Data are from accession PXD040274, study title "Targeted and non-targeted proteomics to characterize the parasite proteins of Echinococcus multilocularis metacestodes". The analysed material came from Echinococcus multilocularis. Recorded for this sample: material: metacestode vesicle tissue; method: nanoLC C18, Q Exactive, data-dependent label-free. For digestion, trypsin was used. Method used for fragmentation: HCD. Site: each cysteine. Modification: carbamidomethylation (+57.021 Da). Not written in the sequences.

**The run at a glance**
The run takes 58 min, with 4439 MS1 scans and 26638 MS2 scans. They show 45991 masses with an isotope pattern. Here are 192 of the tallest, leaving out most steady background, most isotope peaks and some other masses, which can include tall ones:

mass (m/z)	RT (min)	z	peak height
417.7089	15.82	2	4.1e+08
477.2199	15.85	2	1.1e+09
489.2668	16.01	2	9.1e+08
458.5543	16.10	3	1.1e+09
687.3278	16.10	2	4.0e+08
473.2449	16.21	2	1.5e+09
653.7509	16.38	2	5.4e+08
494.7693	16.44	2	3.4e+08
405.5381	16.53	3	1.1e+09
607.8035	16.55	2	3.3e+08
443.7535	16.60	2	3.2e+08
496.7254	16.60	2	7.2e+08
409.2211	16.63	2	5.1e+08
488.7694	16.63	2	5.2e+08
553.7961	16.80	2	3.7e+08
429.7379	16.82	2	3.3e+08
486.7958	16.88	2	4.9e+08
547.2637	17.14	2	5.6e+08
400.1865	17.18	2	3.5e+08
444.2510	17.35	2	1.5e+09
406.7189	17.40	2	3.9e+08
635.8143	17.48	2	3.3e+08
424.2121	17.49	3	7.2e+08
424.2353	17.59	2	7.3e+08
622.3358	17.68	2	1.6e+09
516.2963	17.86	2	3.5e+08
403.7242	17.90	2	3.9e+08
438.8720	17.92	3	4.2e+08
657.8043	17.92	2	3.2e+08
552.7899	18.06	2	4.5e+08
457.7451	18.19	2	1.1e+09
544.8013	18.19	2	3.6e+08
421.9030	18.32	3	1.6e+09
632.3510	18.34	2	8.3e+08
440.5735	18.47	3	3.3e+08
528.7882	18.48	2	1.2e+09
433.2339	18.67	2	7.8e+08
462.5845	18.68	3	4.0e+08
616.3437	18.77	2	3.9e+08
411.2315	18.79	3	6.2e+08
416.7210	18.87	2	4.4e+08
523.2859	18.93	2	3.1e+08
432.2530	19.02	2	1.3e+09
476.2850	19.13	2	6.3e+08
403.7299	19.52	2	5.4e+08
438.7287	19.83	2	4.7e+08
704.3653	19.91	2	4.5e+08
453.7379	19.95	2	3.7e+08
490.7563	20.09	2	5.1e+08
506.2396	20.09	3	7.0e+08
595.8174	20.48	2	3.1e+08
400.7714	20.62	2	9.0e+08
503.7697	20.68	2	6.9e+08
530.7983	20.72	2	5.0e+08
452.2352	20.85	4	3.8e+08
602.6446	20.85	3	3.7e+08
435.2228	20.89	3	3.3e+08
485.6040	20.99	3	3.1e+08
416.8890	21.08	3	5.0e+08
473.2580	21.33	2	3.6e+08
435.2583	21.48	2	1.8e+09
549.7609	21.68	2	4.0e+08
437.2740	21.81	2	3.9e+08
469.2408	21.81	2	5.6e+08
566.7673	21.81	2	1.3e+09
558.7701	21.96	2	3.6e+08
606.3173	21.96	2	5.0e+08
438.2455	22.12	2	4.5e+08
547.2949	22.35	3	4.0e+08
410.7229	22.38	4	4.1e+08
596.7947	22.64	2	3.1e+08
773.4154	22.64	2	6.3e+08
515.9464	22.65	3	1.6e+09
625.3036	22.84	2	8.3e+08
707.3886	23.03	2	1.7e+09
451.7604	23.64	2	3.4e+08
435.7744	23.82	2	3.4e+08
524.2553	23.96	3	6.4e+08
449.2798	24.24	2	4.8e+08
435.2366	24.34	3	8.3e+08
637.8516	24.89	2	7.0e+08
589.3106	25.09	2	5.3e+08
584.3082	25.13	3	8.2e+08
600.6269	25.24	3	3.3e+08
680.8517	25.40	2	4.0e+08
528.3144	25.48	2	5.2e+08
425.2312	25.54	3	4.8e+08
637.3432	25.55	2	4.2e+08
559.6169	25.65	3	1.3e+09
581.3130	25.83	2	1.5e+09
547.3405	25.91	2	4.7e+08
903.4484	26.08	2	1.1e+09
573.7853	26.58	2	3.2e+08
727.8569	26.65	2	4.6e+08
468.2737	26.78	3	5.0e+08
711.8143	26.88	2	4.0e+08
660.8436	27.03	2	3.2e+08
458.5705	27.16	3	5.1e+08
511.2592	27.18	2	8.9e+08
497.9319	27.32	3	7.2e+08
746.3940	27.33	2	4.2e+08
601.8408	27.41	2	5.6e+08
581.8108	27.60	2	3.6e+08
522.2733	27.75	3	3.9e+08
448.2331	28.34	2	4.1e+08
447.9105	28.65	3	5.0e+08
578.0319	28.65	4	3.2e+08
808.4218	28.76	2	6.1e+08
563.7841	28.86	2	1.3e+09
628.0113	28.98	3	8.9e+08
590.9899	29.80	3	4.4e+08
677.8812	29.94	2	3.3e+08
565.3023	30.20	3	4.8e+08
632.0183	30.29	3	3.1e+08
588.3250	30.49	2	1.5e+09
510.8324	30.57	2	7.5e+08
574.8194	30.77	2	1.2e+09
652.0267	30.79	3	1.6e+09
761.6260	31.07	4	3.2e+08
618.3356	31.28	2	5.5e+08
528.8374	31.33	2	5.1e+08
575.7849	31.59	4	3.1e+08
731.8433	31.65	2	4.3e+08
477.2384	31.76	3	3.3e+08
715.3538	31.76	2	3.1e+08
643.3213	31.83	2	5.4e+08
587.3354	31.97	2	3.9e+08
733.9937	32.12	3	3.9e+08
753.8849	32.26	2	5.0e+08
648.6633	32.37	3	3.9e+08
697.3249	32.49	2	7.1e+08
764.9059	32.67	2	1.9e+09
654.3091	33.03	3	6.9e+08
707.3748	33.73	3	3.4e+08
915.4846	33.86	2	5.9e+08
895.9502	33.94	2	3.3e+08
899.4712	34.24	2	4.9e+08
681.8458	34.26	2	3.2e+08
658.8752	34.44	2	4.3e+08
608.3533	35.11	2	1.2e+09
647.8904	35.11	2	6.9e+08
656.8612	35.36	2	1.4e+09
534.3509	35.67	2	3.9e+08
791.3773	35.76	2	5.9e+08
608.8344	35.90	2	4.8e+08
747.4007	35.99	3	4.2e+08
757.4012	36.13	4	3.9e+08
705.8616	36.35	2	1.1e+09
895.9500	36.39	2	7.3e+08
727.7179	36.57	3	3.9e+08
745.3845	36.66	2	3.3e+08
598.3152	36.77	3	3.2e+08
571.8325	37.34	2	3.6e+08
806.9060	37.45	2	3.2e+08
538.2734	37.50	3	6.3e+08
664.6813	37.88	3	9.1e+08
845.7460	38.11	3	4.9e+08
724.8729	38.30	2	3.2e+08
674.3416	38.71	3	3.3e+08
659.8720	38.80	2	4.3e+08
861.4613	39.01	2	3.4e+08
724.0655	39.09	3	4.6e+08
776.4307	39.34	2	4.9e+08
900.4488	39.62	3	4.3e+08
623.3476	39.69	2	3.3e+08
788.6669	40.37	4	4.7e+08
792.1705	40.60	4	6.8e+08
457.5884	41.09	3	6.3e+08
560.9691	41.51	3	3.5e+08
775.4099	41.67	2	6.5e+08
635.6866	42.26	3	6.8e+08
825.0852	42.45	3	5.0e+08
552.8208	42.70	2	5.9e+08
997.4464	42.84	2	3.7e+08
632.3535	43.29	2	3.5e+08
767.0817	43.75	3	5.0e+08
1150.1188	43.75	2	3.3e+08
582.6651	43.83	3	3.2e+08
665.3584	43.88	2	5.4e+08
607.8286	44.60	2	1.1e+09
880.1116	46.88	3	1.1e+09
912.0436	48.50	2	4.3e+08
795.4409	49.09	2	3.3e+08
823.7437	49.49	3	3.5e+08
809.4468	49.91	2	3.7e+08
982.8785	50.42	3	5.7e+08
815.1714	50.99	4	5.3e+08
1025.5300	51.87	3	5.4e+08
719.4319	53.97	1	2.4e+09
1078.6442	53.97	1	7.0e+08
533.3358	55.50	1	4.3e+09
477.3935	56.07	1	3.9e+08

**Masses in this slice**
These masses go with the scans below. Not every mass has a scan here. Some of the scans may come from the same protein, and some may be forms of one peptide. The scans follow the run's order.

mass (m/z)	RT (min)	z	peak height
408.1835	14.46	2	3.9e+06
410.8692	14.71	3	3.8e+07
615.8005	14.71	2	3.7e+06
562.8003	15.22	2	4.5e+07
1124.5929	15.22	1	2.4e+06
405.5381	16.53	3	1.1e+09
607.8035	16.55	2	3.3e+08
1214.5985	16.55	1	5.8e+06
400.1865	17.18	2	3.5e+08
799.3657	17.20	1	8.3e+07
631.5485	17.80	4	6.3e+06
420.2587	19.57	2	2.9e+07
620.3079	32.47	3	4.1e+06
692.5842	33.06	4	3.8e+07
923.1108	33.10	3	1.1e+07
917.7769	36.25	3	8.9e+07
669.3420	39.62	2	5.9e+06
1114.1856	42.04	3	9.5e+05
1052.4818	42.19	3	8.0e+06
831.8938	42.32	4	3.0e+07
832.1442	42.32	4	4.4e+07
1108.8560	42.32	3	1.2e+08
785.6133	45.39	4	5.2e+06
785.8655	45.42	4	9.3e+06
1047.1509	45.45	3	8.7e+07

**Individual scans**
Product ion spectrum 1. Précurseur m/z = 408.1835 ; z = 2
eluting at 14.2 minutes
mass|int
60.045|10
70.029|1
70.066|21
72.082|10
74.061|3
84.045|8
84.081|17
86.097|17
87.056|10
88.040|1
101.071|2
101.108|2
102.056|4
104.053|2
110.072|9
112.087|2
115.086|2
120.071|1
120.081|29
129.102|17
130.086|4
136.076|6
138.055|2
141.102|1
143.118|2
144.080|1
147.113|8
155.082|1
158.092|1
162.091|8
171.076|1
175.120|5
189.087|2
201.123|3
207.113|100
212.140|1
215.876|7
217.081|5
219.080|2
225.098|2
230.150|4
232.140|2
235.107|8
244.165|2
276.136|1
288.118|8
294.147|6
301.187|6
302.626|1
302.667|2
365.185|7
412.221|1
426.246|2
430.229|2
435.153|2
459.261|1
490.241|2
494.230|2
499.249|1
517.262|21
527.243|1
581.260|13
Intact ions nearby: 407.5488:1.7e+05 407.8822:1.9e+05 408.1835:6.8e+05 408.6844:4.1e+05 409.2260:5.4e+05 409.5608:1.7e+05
Identified fragments: a_1 at 60.045, imm E-18 at 84.045, imm K-17 at 84.081, imm K at 101.108, imm E at 102.056, imm M at 104.053, imm F at 120.081, y_1-18 at 129.102, y_1-17 at 130.086, y_1 at 147.113, int(SE-28) at 189.087, a_2 at 207.113, int(SE) at 217.081, int(AM[Oxidation]) at 219.080, y_2-64 at 230.150, b_2 at 235.107, y_2-18 at 276.136, int(SEA) at 288.118, y_2 at 294.147, y_3-64 at 301.187, y_3 at 365.185, y_4-64 at 430.229, int(SEAM[Oxidation]) at 435.153, y_4 at 494.230, y_5-64 at 517.262, y_5 at 581.260
Candidates, best first:
  SFSEAM[Oxidation]K | 99%

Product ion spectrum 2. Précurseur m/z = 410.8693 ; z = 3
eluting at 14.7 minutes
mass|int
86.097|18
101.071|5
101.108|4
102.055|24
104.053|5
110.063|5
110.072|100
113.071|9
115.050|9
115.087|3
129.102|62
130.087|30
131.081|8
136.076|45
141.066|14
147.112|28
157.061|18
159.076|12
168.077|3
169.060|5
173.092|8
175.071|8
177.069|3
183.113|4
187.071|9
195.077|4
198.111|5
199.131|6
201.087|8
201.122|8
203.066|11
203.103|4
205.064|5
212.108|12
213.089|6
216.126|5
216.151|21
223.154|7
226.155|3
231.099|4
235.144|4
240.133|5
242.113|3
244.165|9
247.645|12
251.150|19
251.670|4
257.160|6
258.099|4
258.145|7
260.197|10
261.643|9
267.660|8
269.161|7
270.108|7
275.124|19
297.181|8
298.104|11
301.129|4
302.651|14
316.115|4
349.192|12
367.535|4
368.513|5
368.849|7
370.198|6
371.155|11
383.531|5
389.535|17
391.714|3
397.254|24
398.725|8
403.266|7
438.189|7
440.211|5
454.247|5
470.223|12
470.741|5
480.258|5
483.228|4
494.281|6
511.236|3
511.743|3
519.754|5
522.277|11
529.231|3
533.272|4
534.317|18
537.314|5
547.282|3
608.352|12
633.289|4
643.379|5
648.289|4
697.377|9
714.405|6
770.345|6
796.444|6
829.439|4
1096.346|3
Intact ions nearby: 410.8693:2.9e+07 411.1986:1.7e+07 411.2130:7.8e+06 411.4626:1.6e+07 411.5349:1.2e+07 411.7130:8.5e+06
Identified fragments: imm L/I at 86.097, imm K at 101.108, imm E at 102.055, imm M at 104.053, imm H at 110.072, y_1-18 at 129.102, y_1-17 at 130.087, imm Y at 136.076, b_2-64 at 141.066, y_1 at 147.112, a_2 at 177.069, y_3^2+ at 199.131, b_2 at 205.064, b_3-64 at 242.113, y_2 at 260.197, y_4^2+ at 267.660, y_5^2+ at 349.192, b_4-64 at 371.155, precursor-64^3+ at 389.535, y_3 at 397.254, y_6^2+ at 398.725, int(YHH) at 438.189, y_7-18^2+ at 454.247, b_5-64 at 470.223, y_9-18^2+ at 533.272, y_4 at 534.317, b_6-64 at 633.289, y_5 at 697.377, b_7-64 at 770.345, y_6 at 796.444
Candidates, best first:
  M[Oxidation]GTEVYHHLK | 99%

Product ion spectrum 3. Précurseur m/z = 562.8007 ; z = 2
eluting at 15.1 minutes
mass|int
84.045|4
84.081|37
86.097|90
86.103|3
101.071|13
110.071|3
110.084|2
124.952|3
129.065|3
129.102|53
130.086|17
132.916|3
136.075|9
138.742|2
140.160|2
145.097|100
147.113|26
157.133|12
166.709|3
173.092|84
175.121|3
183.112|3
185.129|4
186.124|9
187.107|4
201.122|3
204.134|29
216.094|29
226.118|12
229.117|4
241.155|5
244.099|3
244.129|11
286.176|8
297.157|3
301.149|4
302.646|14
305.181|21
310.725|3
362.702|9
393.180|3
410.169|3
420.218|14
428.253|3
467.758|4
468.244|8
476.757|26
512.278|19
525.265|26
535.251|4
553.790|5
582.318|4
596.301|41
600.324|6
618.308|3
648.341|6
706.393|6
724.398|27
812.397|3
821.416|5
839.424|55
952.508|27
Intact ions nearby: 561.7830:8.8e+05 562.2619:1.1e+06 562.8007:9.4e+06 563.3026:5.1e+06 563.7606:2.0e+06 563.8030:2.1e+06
Identified fragments: imm K-17 at 84.081, imm L/I at 86.097, int(AG-28) at 101.071, int(AG) at 129.065, y_1-18 at 129.102, y_1-17 at 130.086, imm Y at 136.075, a_2 at 145.097, y_1 at 147.113, int(AI-28) at 157.133, b_2 at 173.092, int(AI) at 185.129, y_2-18 at 186.124, y_2-17 at 187.107, int(ID-28) at 201.122, y_2 at 204.134, int(ID) at 229.117, int(DK) at 244.129, b_3 at 286.176, y_3 at 305.181, y_7^2+ at 362.702, y_8^2+ at 420.218, y_4 at 468.244, y_9^2+ at 476.757, y_10^2+ at 512.278, y_5 at 525.265, precursor-18^2+ at 553.790, b_6-18 at 582.318, y_6 at 596.301, y_7-18 at 706.393, y_7 at 724.398, y_8-18 at 821.416, y_8 at 839.424, y_9 at 952.508
Candidates, best first:
  TAIDKAGYTGK | 99%

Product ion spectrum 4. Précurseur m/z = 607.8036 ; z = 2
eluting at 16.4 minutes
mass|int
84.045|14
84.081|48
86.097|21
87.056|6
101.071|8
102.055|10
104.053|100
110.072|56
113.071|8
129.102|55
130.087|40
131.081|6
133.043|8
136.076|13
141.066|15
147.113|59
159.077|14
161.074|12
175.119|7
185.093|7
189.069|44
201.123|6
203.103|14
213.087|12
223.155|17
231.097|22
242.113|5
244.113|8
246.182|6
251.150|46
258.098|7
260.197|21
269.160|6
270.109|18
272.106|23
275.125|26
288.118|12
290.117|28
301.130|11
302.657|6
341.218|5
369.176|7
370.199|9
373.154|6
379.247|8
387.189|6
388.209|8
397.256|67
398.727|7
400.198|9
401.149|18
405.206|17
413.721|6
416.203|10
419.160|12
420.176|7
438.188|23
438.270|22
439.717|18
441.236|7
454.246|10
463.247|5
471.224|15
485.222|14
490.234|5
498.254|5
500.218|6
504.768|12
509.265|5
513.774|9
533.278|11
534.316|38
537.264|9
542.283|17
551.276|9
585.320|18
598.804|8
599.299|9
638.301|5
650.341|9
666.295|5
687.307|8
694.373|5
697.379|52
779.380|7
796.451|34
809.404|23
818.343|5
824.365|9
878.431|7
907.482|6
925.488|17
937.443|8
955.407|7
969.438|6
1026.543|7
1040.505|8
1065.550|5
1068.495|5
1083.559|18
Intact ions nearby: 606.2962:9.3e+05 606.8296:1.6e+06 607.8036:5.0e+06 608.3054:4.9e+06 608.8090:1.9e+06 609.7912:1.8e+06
Compared with scan 2, the neutral mass is about 15.99 Da lighter. The peaks in common include that scan's y_1, y_2, y_3, y_4, y_5, y_6 and y_6^2+. Shifted by that mass: scan 2's b_2 to 189.069.
Identified fragments: imm E-18 at 84.045, imm K-17 at 84.081, imm L/I at 86.097, imm E at 102.055, imm M at 104.053, imm H at 110.072, y_1-18 at 129.102, y_1-17 at 130.087, int(GT-28) at 131.081, imm Y at 136.076, int(GT-18) at 141.066, y_1 at 147.113, int(GT) at 159.077, a_2 at 161.074, b_2 at 189.069, int(TE-28) at 203.103, int(TE-18) at 213.087, int(HL-28) at 223.155, int(TE) at 231.097, int(HL) at 251.150, y_2 at 260.197, int(GTE-18) at 270.109, b_3-18 at 272.106, int(HH) at 275.125, int(GTE) at 288.118, b_3 at 290.117, int(YH) at 301.130, y_3-18 at 379.247, int(GTEV) at 387.189, int(HHL) at 388.209, y_3 at 397.256, y_6^2+ at 398.727, int(VYH) at 400.198, b_4-18 at 401.149, b_4 at 419.160, int(YHH) at 438.188, y_7-18^2+ at 454.246, y_7^2+ at 463.247, b_5-18 at 500.218, y_8-18^2+ at 504.768, y_8^2+ at 513.774, y_9-18^2+ at 533.278, y_4 at 534.316, y_9^2+ at 542.283, int(YHHL) at 551.276, precursor-18^2+ at 598.804, y_5 at 697.379, y_6 at 796.451, b_7 at 818.343, y_7-18 at 907.482, y_7 at 925.488, b_8 at 955.407, y_8 at 1026.543, a_9 at 1040.505, y_9-18 at 1065.550, b_9 at 1068.495, y_9 at 1083.559
Candidates, best first:
  MGTEVYHHLK | 99%

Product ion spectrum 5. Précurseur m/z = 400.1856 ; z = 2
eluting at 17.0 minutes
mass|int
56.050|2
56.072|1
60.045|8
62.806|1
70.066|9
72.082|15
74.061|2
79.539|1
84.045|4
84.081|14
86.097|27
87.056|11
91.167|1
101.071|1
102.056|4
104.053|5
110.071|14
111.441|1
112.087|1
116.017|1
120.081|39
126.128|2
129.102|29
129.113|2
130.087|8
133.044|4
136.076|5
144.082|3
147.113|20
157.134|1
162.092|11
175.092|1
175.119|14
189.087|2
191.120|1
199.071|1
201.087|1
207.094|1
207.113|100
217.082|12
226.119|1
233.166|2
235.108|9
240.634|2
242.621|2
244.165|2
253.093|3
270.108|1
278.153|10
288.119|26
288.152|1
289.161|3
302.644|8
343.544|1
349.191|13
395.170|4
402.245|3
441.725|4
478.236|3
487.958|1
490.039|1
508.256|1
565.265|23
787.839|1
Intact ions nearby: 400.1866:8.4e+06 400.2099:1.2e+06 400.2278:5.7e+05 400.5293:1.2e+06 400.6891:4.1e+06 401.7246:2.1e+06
Against scan 1, this peptide measures about 16.00 Da lighter. The peaks in common include scan 1's b_2 and y_1. Shifted by that mass: scan 1's y_2 to 278.153, y_3 to 349.191, y_4 to 478.236, y_5 to 565.265.
Identified fragments: a_1 at 60.045, imm E-18 at 84.045, imm K-17 at 84.081, imm E at 102.056, imm M at 104.053, imm F at 120.081, y_1-18 at 129.102, y_1-17 at 130.087, y_1 at 147.113, int(SE-28) at 189.087, int(SE-18) at 199.071, int(EA) at 201.087, a_2 at 207.113, int(SE) at 217.082, b_2 at 235.108, int(SEA-18) at 270.108, y_2 at 278.153, int(SEA) at 288.119, y_3 at 349.191, y_4 at 478.236, y_5 at 565.265
Candidates, best first:
  SFSEAMK | 99%

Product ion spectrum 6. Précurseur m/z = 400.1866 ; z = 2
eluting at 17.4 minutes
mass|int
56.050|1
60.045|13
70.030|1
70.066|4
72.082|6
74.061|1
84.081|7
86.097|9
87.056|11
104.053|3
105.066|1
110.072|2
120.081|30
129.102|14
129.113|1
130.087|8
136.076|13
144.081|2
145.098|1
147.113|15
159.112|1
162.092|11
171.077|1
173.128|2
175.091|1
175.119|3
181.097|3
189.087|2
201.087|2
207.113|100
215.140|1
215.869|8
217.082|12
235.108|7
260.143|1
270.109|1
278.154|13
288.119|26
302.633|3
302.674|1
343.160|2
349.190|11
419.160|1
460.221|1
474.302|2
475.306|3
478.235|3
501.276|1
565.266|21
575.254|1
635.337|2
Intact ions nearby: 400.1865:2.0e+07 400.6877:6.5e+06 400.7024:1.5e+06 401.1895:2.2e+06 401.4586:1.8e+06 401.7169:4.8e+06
Same precursor as scan 5 and at about the same time. Shared peaks include scan 5's b_2, y_1, y_2, y_3, y_4 and y_5.
Identified fragments: a_1 at 60.045, imm K-17 at 84.081, imm M at 104.053, imm F at 120.081, y_1-18 at 129.102, y_1-17 at 130.087, y_1 at 147.113, int(SE-28) at 189.087, int(EA) at 201.087, a_2 at 207.113, int(SE) at 217.082, b_2 at 235.108, y_2-18 at 260.143, int(SEA-18) at 270.109, y_2 at 278.154, int(SEA) at 288.119, y_3 at 349.190, int(SEAM) at 419.160, y_4-18 at 460.221, y_4 at 478.235, y_5 at 565.266
Candidates, best first:
  SFSEAMK | 99%

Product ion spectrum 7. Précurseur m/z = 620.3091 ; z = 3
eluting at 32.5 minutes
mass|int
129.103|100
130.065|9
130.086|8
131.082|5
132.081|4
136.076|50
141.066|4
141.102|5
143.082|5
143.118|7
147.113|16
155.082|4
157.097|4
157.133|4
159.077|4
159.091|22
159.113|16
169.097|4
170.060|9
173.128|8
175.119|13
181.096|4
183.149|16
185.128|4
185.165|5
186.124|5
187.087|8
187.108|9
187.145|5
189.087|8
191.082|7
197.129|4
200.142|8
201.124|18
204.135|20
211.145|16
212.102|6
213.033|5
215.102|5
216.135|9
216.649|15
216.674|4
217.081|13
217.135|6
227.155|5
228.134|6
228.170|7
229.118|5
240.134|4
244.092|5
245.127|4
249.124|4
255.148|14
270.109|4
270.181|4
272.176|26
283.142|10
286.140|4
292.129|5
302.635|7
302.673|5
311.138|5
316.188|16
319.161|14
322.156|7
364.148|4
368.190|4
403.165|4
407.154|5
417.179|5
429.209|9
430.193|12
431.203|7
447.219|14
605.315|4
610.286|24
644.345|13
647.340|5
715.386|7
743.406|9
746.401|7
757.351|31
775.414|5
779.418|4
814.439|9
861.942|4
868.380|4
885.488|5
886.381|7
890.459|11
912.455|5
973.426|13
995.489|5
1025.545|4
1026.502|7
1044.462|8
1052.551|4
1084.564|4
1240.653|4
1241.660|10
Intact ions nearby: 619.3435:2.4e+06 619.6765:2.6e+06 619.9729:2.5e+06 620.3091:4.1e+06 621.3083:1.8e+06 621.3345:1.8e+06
Identified fragments: y_1-18 at 129.103, y_1-17 at 130.086, imm Y at 136.076, y_1 at 147.113, y_2-18 at 186.124, y_2-17 at 187.108, y_2 at 204.135, b_2-17 at 211.145, b_2 at 228.170, int(DVA) at 286.140, y_3 at 319.161, int(SEF) at 364.148, int(GMDV) at 403.165, int(YQD) at 407.154, int(IGMD) at 417.179, y_4-18 at 429.209, y_4-17 at 430.193, y_4 at 447.219, y_5 at 610.286, b_6 at 644.345, b_7 at 743.406, y_6 at 757.351, b_8 at 814.439, y_7-18 at 868.380, b_9 at 885.488, y_7 at 886.381, y_8 at 973.426, y_9 at 1044.462
Candidates, best first:
  VKIGMDVAASEFYQDGK via the M+1 peak | 99%

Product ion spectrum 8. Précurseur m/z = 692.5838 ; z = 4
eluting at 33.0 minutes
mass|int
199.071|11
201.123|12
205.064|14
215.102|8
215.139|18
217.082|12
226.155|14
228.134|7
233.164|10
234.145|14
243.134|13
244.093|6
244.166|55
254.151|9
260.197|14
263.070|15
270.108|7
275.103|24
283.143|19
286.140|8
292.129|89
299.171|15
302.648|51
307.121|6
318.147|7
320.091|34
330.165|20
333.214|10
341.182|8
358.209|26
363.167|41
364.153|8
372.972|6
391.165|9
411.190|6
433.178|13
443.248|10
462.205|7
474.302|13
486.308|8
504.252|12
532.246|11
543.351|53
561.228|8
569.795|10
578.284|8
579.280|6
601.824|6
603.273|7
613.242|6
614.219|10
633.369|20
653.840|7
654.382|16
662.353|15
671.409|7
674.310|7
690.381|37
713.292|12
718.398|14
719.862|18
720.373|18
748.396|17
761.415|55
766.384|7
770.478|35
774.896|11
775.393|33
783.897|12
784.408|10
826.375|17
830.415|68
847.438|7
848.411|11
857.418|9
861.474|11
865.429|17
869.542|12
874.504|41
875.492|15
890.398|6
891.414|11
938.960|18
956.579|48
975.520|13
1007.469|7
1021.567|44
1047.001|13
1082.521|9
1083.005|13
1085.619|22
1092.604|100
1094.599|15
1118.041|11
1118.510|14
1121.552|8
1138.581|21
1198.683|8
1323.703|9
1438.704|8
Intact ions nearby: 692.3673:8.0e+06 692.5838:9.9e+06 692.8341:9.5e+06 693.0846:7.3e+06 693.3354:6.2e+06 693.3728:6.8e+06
Identified fragments: y_2-18 at 226.155, y_2 at 244.166, b_3-64 at 254.151, int(DVA) at 286.140, b_3 at 318.147, int(GM[Oxidation]D) at 320.091, y_3-17 at 341.182, y_3 at 358.209, b_4 at 433.178, y_4 at 486.308, b_5 at 532.246, y_9^2+ at 569.795, b_6 at 603.273, y_5 at 633.369, y_11-17^2+ at 653.840, y_11^2+ at 662.353, b_7 at 674.310, y_12^2+ at 719.862, y_6 at 748.396, y_13-18^2+ at 774.896, y_13-17^2+ at 775.393, y_13^2+ at 783.897, y_7 at 861.474, y_14^2+ at 865.429, b_9 at 890.398, y_15^2+ at 938.960, y_8 at 975.520, y_17^2+ at 1047.001, y_18^2+ at 1082.521, y_19^2+ at 1118.041, y_9-17 at 1121.552, y_9 at 1138.581, y_11 at 1323.703
Candidates, best first:
  IGM[Oxidation]DVAASEFYQDGKYNLDFKNPK via the M+1 peak | 99%

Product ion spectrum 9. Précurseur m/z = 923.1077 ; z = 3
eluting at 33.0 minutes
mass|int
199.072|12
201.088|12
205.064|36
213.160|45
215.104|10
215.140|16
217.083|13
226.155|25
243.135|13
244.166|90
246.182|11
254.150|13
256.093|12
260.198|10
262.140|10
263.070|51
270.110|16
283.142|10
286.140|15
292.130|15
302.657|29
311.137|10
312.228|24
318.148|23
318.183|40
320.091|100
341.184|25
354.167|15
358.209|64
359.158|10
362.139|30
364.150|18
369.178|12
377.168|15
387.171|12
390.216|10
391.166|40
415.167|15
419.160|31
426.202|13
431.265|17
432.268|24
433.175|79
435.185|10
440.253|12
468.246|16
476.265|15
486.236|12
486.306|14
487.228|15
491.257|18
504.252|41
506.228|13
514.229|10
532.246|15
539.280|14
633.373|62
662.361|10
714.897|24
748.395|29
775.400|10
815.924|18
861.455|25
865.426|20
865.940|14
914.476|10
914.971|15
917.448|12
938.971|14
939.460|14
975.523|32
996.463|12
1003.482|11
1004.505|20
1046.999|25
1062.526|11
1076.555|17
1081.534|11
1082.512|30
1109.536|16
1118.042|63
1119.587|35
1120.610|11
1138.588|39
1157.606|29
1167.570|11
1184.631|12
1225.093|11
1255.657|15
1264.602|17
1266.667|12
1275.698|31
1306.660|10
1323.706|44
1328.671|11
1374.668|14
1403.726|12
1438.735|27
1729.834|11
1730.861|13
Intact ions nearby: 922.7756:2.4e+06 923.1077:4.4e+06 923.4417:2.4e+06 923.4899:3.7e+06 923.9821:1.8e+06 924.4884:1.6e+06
Identified fragments: y_2-18 at 226.155, y_2 at 244.166, b_3-64 at 254.150, int(DVA) at 286.140, b_3 at 318.148, int(GM[Oxidation]D) at 320.091, y_3-17 at 341.184, y_3 at 358.209, int(AASE) at 359.158, int(M[Oxidation]DV) at 362.139, int(SEF) at 364.150, b_4-64 at 369.178, int(FKN) at 390.216, b_4-18 at 415.167, int(GM[Oxidation]DV) at 419.160, b_4 at 433.175, int(ASEF) at 435.185, b_5-64 at 468.246, y_4 at 486.306, a_5 at 504.252, b_5-18 at 514.229, b_5 at 532.246, b_6-64 at 539.280, y_5 at 633.373, y_11^2+ at 662.361, y_6 at 748.395, y_13-17^2+ at 775.400, y_14^2+ at 865.426, y_15^2+ at 938.971, y_8 at 975.523, y_16^2+ at 1003.482, y_17^2+ at 1046.999, y_18^2+ at 1082.512, y_19-17^2+ at 1109.536, y_19^2+ at 1118.042, y_9 at 1138.588, y_20^2+ at 1167.570, y_21^2+ at 1225.093, y_10 at 1266.667, y_11-17 at 1306.660, y_11 at 1323.706, y_12 at 1438.735, y_14 at 1729.834
Candidates, best first:
  IGM[Oxidation]DVAASEFYQDGKYNLDFKNPK via the M+1 peak | 99%

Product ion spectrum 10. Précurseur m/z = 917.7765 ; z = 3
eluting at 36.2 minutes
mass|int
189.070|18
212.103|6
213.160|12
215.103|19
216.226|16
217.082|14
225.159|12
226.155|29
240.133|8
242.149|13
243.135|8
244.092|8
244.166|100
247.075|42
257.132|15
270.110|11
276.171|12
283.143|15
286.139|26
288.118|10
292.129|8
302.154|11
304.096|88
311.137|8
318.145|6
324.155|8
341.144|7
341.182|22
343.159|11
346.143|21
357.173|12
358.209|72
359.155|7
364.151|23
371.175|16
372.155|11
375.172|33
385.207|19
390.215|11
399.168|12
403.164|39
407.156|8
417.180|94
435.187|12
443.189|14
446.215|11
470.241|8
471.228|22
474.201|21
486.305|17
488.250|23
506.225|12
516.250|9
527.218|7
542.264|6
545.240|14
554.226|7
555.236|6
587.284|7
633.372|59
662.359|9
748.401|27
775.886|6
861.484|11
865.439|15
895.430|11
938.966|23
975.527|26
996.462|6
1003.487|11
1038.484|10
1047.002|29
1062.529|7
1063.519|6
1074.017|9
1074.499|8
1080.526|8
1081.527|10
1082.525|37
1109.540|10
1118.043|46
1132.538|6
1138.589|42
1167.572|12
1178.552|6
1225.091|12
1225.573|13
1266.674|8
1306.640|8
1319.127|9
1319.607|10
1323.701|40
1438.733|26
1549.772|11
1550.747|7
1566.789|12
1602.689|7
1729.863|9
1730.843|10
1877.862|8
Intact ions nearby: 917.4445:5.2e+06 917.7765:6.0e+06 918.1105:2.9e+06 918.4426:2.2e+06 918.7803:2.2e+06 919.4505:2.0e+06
Identified fragments: int(GM) at 189.070, int(NP) at 212.103, int(DV) at 215.103, int(SE) at 217.082, y_2-18 at 226.155, int(VAA) at 242.149, int(QD) at 244.092, y_2 at 244.166, int(MD) at 247.075, int(ASE-18) at 270.110, int(FK) at 276.171, int(FY-28) at 283.143, int(DVA) at 286.139, int(ASE) at 288.118, int(YQ) at 292.129, b_3 at 302.154, int(GMD) at 304.096, int(FY) at 311.137, y_3-17 at 341.182, int(NLD) at 343.159, int(MDV) at 346.143, y_3 at 358.209, int(AASE) at 359.155, int(SEF) at 364.151, int(FKN) at 390.215, b_4-18 at 399.168, int(GMDV) at 403.164, int(YQD) at 407.156, b_4 at 417.180, int(ASEF) at 435.187, y_4 at 486.305, int(YNLD) at 506.225, b_5 at 516.250, int(SEFY) at 527.218, int(FYQD) at 554.226, b_6 at 587.284, y_5 at 633.372, y_11^2+ at 662.359, y_6 at 748.401, y_7 at 861.484, y_14^2+ at 865.439, y_15^2+ at 938.966, y_8 at 975.527, y_16^2+ at 1003.487, y_17-17^2+ at 1038.484, y_17^2+ at 1047.002, y_18-17^2+ at 1074.017, y_18^2+ at 1082.525, y_19-17^2+ at 1109.540, y_19^2+ at 1118.043, y_9 at 1138.589, y_20^2+ at 1167.572, y_21^2+ at 1225.091, y_10 at 1266.674, y_23^2+ at 1319.127, y_11 at 1323.701, y_12 at 1438.733, y_13-17 at 1549.772, y_13 at 1566.789, y_14 at 1729.863
Candidates, best first:
  IGMDVAASEFYQDGKYNLDFKNPK via the M+1 peak | 99%

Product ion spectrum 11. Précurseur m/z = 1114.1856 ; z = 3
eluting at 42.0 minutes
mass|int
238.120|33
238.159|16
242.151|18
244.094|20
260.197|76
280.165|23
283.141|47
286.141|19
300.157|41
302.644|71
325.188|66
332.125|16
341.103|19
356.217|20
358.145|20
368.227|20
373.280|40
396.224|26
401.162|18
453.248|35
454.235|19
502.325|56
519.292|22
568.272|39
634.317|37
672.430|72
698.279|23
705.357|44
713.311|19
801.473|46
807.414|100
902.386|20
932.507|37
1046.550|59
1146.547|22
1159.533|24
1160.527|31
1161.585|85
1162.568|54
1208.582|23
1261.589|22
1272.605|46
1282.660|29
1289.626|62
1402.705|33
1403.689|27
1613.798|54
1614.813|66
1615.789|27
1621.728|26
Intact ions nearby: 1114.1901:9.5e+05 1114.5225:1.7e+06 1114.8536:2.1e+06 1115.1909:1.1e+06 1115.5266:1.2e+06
Identified fragments: int(IQ) at 242.151, int(QD) at 244.094, y_2 at 260.197, int(GLD) at 286.141, int(LDA) at 300.157, int(LEL) at 356.217, y_3 at 373.280, y_4 at 502.325, b_5 at 519.292, b_11^2+ at 568.272, b_6 at 634.317, y_6 at 672.430, b_7 at 705.357, y_7 at 801.473, y_8 at 932.507, y_9 at 1046.550, y_10 at 1161.585, y_11-17 at 1272.605, y_11 at 1289.626, y_12 at 1402.705
Candidates, best first:
  GKYGLDACNVGDEGGFAP[Oxidation]NIQDNMEGLELLK | 90%

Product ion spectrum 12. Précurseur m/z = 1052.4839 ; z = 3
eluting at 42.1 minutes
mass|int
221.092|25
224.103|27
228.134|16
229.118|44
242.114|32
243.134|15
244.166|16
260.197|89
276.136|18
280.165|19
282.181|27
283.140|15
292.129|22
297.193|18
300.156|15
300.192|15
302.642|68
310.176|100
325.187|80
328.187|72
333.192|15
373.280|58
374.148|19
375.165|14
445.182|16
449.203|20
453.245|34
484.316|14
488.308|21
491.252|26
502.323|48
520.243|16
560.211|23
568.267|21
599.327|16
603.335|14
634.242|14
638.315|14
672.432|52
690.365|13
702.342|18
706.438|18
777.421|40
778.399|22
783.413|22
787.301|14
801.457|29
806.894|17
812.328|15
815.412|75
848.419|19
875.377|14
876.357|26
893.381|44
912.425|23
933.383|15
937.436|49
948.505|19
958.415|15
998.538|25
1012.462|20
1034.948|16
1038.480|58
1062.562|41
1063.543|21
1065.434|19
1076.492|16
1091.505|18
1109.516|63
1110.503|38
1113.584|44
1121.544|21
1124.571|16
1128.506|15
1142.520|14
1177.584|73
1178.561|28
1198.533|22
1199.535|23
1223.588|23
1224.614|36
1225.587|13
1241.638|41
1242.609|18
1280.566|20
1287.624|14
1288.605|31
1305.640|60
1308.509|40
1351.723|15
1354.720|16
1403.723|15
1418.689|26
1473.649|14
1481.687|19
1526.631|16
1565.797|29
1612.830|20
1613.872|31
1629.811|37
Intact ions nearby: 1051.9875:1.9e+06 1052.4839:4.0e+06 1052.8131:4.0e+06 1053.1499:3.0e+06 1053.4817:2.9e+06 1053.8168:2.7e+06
Compared with scan 11, this peptide measures about 185.11 Da lighter. Recurring here: scan 11's y_2, y_3, y_4 and y_6. Shifted by that mass: that scan's b_6 to 449.203 (b_4 here), b_7 to 520.243 (b_5 here).
Identified fragments: b_2 at 221.092, y_2 at 260.197, int(GFA) at 276.136, int(APN) at 283.140, int(LDA) at 300.156, int(PNI) at 325.187, y_3 at 373.280, int(CNV) at 374.148, b_4 at 449.203, int(PNIQ) at 453.245, y_4-18 at 484.316, y_4 at 502.323, b_5 at 520.243, y_6 at 672.432, y_14-64^2+ at 783.413, y_14-17^2+ at 806.894, y_14^2+ at 815.412, b_8-18 at 875.377, b_8-17 at 876.357, b_8 at 893.381, b_9-17 at 933.383, y_8 at 948.505, y_9 at 1062.562, b_10 at 1065.434, y_10-64 at 1113.584, y_10 at 1177.584, y_11-64 at 1241.638, y_11-18 at 1287.624, y_11-17 at 1288.605, y_11 at 1305.640, b_13 at 1308.509, y_12-64 at 1354.720, b_15 at 1526.631, y_14 at 1629.811
Candidates, best first:
  YGLDACNVGDEGGFAPNIQDNM[Oxidation]EGLELLK | 99%

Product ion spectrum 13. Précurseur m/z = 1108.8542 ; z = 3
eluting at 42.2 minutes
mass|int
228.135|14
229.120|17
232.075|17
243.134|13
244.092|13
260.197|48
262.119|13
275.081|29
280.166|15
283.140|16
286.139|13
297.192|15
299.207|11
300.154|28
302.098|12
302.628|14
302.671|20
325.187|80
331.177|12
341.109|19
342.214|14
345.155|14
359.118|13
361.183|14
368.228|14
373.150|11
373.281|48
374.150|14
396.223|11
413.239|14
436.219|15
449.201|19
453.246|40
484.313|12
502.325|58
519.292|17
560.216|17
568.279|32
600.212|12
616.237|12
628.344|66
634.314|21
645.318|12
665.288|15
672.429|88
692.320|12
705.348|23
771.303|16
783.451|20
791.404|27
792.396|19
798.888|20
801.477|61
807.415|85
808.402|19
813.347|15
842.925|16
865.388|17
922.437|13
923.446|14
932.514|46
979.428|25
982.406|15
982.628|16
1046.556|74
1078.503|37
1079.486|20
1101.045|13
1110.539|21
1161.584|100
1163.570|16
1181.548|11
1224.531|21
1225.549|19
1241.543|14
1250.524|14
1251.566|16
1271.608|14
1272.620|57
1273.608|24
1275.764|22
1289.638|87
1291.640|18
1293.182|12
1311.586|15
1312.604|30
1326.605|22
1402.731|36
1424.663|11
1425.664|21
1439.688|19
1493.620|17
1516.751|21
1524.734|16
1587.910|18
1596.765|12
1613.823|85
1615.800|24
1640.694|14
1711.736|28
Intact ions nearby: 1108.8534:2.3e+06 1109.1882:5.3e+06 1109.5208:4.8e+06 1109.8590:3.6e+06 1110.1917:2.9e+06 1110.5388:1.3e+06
Relative to scan 11, the neutral mass is about 15.99 Da lighter. Shared peaks include scan 11's y_4, y_6, y_7, y_8, y_9, y_10, y_11 and y_12.
Identified fragments: int(NI) at 228.135, int(AC) at 232.075, int(LE) at 243.134, int(QD) at 244.092, y_2 at 260.197, int(GGF) at 262.119, int(CN) at 275.081, int(APN) at 283.140, int(GLD) at 286.139, y_5-18^2+ at 299.207, int(LDA) at 300.154, int(GDE) at 302.098, int(PNI) at 325.187, b_3-18 at 331.177, int(GDEG) at 359.118, y_3 at 373.281, int(CNV) at 374.150, int(APNI) at 396.223, int(GLEL) at 413.239, int(YGLD) at 449.201, int(PNIQ) at 453.246, y_4-18 at 484.313, y_4 at 502.325, b_5 at 519.292, b_6 at 634.314, y_11^2+ at 645.318, y_6 at 672.429, b_7 at 705.348, y_7-18 at 783.451, y_14-17^2+ at 798.888, y_7 at 801.477, y_14^2+ at 807.415, y_15^2+ at 842.925, b_8 at 865.388, y_8 at 932.514, b_9 at 979.428, y_9 at 1046.556, b_10 at 1078.503, y_10 at 1161.584, y_11-17 at 1272.620, y_11 at 1289.638, y_12 at 1402.731, b_15 at 1493.620, y_13 at 1516.751, y_14 at 1613.823, b_16 at 1640.694, b_17 at 1711.736
Candidates, best first:
  GKYGLDACNVGDEGGFAPNIQDNMEGLELLK | 99%
Likely co-fragmented peptide: DLYSNVVLSGGSTMYPGIADR/2 at m/z 1108.04, with b_2 at 229.120, y_3 at 361.183, y_6 at 628.344, b_6 at 692.320, y_7 at 791.404, b_14 at 1424.663

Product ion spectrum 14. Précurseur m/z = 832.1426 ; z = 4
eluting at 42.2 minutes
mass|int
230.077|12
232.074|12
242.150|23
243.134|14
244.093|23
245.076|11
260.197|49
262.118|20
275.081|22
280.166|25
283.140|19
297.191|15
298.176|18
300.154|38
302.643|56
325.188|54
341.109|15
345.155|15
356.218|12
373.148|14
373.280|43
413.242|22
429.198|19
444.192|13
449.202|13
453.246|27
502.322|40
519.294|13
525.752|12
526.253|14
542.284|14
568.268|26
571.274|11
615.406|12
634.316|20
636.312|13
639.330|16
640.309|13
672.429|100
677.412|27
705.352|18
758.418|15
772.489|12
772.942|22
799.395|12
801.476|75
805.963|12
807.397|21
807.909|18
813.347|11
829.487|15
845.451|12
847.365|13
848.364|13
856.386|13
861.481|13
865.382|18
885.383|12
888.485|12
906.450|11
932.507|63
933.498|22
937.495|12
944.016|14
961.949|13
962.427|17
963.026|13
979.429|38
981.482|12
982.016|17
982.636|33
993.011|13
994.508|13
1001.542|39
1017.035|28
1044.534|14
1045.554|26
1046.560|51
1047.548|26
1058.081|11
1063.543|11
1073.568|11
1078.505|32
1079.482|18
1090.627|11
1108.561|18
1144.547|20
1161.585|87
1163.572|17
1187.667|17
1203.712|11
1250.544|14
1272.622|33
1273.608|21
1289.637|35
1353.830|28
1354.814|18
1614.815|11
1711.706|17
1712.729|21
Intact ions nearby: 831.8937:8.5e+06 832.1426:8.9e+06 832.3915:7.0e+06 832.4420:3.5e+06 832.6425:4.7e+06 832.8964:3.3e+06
Compared with scan 13, the neutral mass is about 1.00 Da heavier. The peaks in common include scan 13's y_3, y_4, y_6, y_7, y_8, y_9, y_10 and y_11. Shifted by that mass, divided by the ion's charge: scan 13's y_14 to 1614.815, y_14^2+ to 807.909.
Identified fragments: int(DN) at 230.077, int(AC) at 232.074, int(IQ) at 242.150, int(LE) at 243.134, int(QD) at 244.093, int(DE) at 245.076, y_2 at 260.197, int(GGF) at 262.118, int(CN) at 275.081, int(LDA) at 300.154, int(LEL) at 356.218, y_3 at 373.280, int(GLEL) at 413.242, int(EGLE) at 429.198, int(YGLD) at 449.202, y_4 at 502.322, b_5 at 519.294, b_11^2+ at 568.268, y_5 at 615.406, b_6 at 634.316, y_11-18^2+ at 636.312, y_6 at 672.429, b_7 at 705.352, y_14-17^2+ at 799.395, y_7 at 801.476, y_14^2+ at 807.909, b_8-18 at 847.365, b_8-17 at 848.364, b_17^2+ at 856.386, b_8 at 865.382, y_8 at 932.507, b_19^2+ at 962.427, b_9 at 979.429, y_9 at 1046.560, b_10 at 1078.505, y_10-17 at 1144.547, y_10 at 1161.585, b_12 at 1250.544, y_11-17 at 1272.622, y_11 at 1289.637, y_14 at 1614.815, b_17 at 1711.706
Candidates, best first:
  GKYGLDACNVGDEGGFAPN[Deamidated]IQDNMEGLELLK | 65%
  GKYGLDACNVGDEGGFAPNIQDNMEGLELLK via the M+1 peak | 25%

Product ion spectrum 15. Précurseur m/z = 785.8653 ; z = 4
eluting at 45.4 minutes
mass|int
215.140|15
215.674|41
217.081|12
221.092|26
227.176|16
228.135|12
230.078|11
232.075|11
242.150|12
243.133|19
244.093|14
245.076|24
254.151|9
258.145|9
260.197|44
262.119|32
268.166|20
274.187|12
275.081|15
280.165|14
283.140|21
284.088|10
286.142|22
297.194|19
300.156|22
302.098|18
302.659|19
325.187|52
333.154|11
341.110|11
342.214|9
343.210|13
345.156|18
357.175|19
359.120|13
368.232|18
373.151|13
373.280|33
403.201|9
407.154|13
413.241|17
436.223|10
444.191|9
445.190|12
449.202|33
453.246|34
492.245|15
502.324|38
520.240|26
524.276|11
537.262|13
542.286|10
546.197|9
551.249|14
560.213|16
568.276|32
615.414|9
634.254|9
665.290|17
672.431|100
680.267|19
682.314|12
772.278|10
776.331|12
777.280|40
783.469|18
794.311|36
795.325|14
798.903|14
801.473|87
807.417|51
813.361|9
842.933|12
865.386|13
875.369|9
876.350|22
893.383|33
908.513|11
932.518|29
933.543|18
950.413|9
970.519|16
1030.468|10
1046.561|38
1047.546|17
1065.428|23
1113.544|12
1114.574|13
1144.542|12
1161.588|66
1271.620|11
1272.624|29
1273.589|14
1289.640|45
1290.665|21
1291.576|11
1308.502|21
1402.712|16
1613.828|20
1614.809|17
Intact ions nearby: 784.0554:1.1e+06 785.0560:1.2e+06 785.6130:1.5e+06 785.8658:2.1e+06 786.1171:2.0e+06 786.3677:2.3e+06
Identified fragments: int(LE-28) at 215.140, int(DE-28) at 217.081, b_2 at 221.092, int(LL) at 227.176, int(NI) at 228.135, int(DN) at 230.078, int(AC) at 232.075, int(IQ) at 242.150, int(LE) at 243.133, int(QD) at 244.093, int(DE) at 245.076, y_2 at 260.197, int(GGF) at 262.119, int(CN) at 275.081, int(APN) at 283.140, int(GDE-18) at 284.088, int(GLD) at 286.142, int(LDA) at 300.156, int(GDE) at 302.098, int(PNI) at 325.187, int(GGFA) at 333.154, int(IQD) at 357.175, int(GDEG) at 359.120, y_3 at 373.280, int(GLEL) at 413.241, int(ACNV) at 445.190, b_4 at 449.202, int(PNIQ) at 453.246, a_5 at 492.245, y_4 at 502.324, b_5 at 520.240, int(PNIQD) at 568.276, y_5 at 615.414, y_6 at 672.431, b_6 at 680.267, int(PNIQDN) at 682.314, b_7-17 at 777.280, y_7-18 at 783.469, b_7 at 794.311, y_14-17^2+ at 798.903, y_7 at 801.473, y_14^2+ at 807.417, y_15^2+ at 842.933, a_8 at 865.386, b_8-18 at 875.369, b_8-17 at 876.350, b_8 at 893.383, y_8 at 932.518, b_9 at 950.413, y_9 at 1046.561, b_10 at 1065.428, y_10-17 at 1144.542, y_10 at 1161.588, y_11-18 at 1271.620, y_11-17 at 1272.624, y_11 at 1289.640, b_13 at 1308.502, y_12 at 1402.712, y_14 at 1613.828
Candidates, best first:
  YGLDACNVGDEGGFAPNIQDNMEGLELLK via the M+1 peak | 99%

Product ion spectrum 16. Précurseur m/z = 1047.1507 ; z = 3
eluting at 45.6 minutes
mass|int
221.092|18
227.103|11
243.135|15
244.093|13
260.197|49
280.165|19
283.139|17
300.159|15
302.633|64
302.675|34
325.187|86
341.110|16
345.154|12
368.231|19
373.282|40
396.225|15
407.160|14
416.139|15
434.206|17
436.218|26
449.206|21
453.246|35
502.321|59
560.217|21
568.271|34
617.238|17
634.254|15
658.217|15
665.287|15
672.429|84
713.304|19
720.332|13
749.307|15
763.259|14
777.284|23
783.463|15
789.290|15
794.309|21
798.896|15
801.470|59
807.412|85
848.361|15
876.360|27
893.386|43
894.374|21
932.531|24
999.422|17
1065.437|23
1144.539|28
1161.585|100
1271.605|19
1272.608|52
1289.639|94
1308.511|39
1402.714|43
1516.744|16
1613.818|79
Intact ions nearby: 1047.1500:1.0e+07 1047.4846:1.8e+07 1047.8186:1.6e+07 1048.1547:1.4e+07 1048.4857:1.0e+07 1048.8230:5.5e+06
Relative to scan 12, the neutral mass is about 16.00 Da lighter. Recurring here: scan 12's b_4, b_8, b_10, b_13, y_2, y_3, y_4 and y_6. Shifted by that mass, divided by the ion's charge: that scan's y_10 to 1161.585, y_11 to 1289.639, y_14 to 1613.818, y_14^2+ to 807.412.
Identified fragments: b_2 at 221.092, int(LE) at 243.135, int(QD) at 244.093, y_2 at 260.197, int(APN) at 283.139, int(PNI) at 325.187, y_3 at 373.282, int(APNI) at 396.225, b_4 at 449.206, int(PNIQ) at 453.246, y_4 at 502.321, int(PNIQD) at 568.271, y_6 at 672.429, b_7-17 at 777.284, y_7-18 at 783.463, b_7 at 794.309, y_14-17^2+ at 798.896, y_7 at 801.470, y_14^2+ at 807.412, b_8-17 at 876.360, b_8 at 893.386, y_8 at 932.531, b_10 at 1065.437, y_10-17 at 1144.539, y_10 at 1161.585, y_11-18 at 1271.605, y_11-17 at 1272.608, y_11 at 1289.639, b_13 at 1308.511, y_12 at 1402.714, y_13 at 1516.744, y_14 at 1613.818
Candidates, best first:
  YGLDACNVGDEGGFAPNIQDNMEGLELLK | 99%

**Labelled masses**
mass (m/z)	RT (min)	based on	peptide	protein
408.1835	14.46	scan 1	SFSEAM[Oxidation]K	Enolase (A0A068Y6F2)
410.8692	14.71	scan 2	M[Oxidation]GTEVYHHLK	Enolase (A0A068Y6F2)
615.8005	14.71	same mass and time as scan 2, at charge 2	M[Oxidation]GTEVYHHLK	Enolase (A0A068Y6F2)
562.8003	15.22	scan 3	TAIDKAGYTGK	Enolase (A0A068Y6F2)
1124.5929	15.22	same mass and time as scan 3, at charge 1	TAIDKAGYTGK	Enolase (A0A068Y6F2)
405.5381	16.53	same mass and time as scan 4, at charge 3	MGTEVYHHLK	Enolase (A0A068Y6F2)
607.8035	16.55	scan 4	MGTEVYHHLK	Enolase (A0A068Y6F2)
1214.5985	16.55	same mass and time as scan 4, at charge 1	MGTEVYHHLK	Enolase (A0A068Y6F2)
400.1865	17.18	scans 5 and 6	SFSEAMK	Enolase (A0A068Y6F2)
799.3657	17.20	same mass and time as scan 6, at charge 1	SFSEAMK	Enolase (A0A068Y6F2)
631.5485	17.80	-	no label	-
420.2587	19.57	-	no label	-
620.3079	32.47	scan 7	VKIGMDVAASEFYQDGK via the M+1 peak	Enolase (A0A068Y6F2)
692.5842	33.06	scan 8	IGM[Oxidation]DVAASEFYQDGKYNLDFKNPK via the M+1 peak	Enolase (A0A068Y6F2)
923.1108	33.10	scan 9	IGM[Oxidation]DVAASEFYQDGKYNLDFKNPK via the M+1 peak	Enolase (A0A068Y6F2)
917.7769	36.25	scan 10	IGMDVAASEFYQDGKYNLDFKNPK via the M+1 peak	Enolase (A0A068Y6F2)
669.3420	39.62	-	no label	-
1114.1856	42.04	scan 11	GKYGLDACNVGDEGGFAP[Oxidation]NIQDNMEGLELLK	Enolase (A0A068Y6F2)
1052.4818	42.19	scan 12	YGLDACNVGDEGGFAPNIQDNM[Oxidation]EGLELLK	Enolase (A0A068Y6F2)
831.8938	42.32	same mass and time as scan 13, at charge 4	GKYGLDACNVGDEGGFAPNIQDNMEGLELLK	Enolase (A0A068Y6F2)
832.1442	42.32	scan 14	GKYGLDACNVGDEGGFAPN[Deamidated]IQDNMEGLELLK (uncertain)	Enolase (A0A068Y6F2)
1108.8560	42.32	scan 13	GKYGLDACNVGDEGGFAPNIQDNMEGLELLK	Enolase (A0A068Y6F2)
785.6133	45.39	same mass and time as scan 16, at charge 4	YGLDACNVGDEGGFAPNIQDNMEGLELLK	Enolase (A0A068Y6F2)
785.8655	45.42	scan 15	YGLDACNVGDEGGFAPNIQDNMEGLELLK via the M+1 peak	Enolase (A0A068Y6F2)
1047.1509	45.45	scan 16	YGLDACNVGDEGGFAPNIQDNMEGLELLK	Enolase (A0A068Y6F2)

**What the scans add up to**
- Scans 1, 2, 3, 4, 5, 6, 7, 8, 9, 10, 11, 12, 13, 14, 15 and 16: 7 peptides of Enolase (EmuJ_000514200, A0A068Y6F2). These scans cover residues 177-193 and 198-265 of its 433 residues.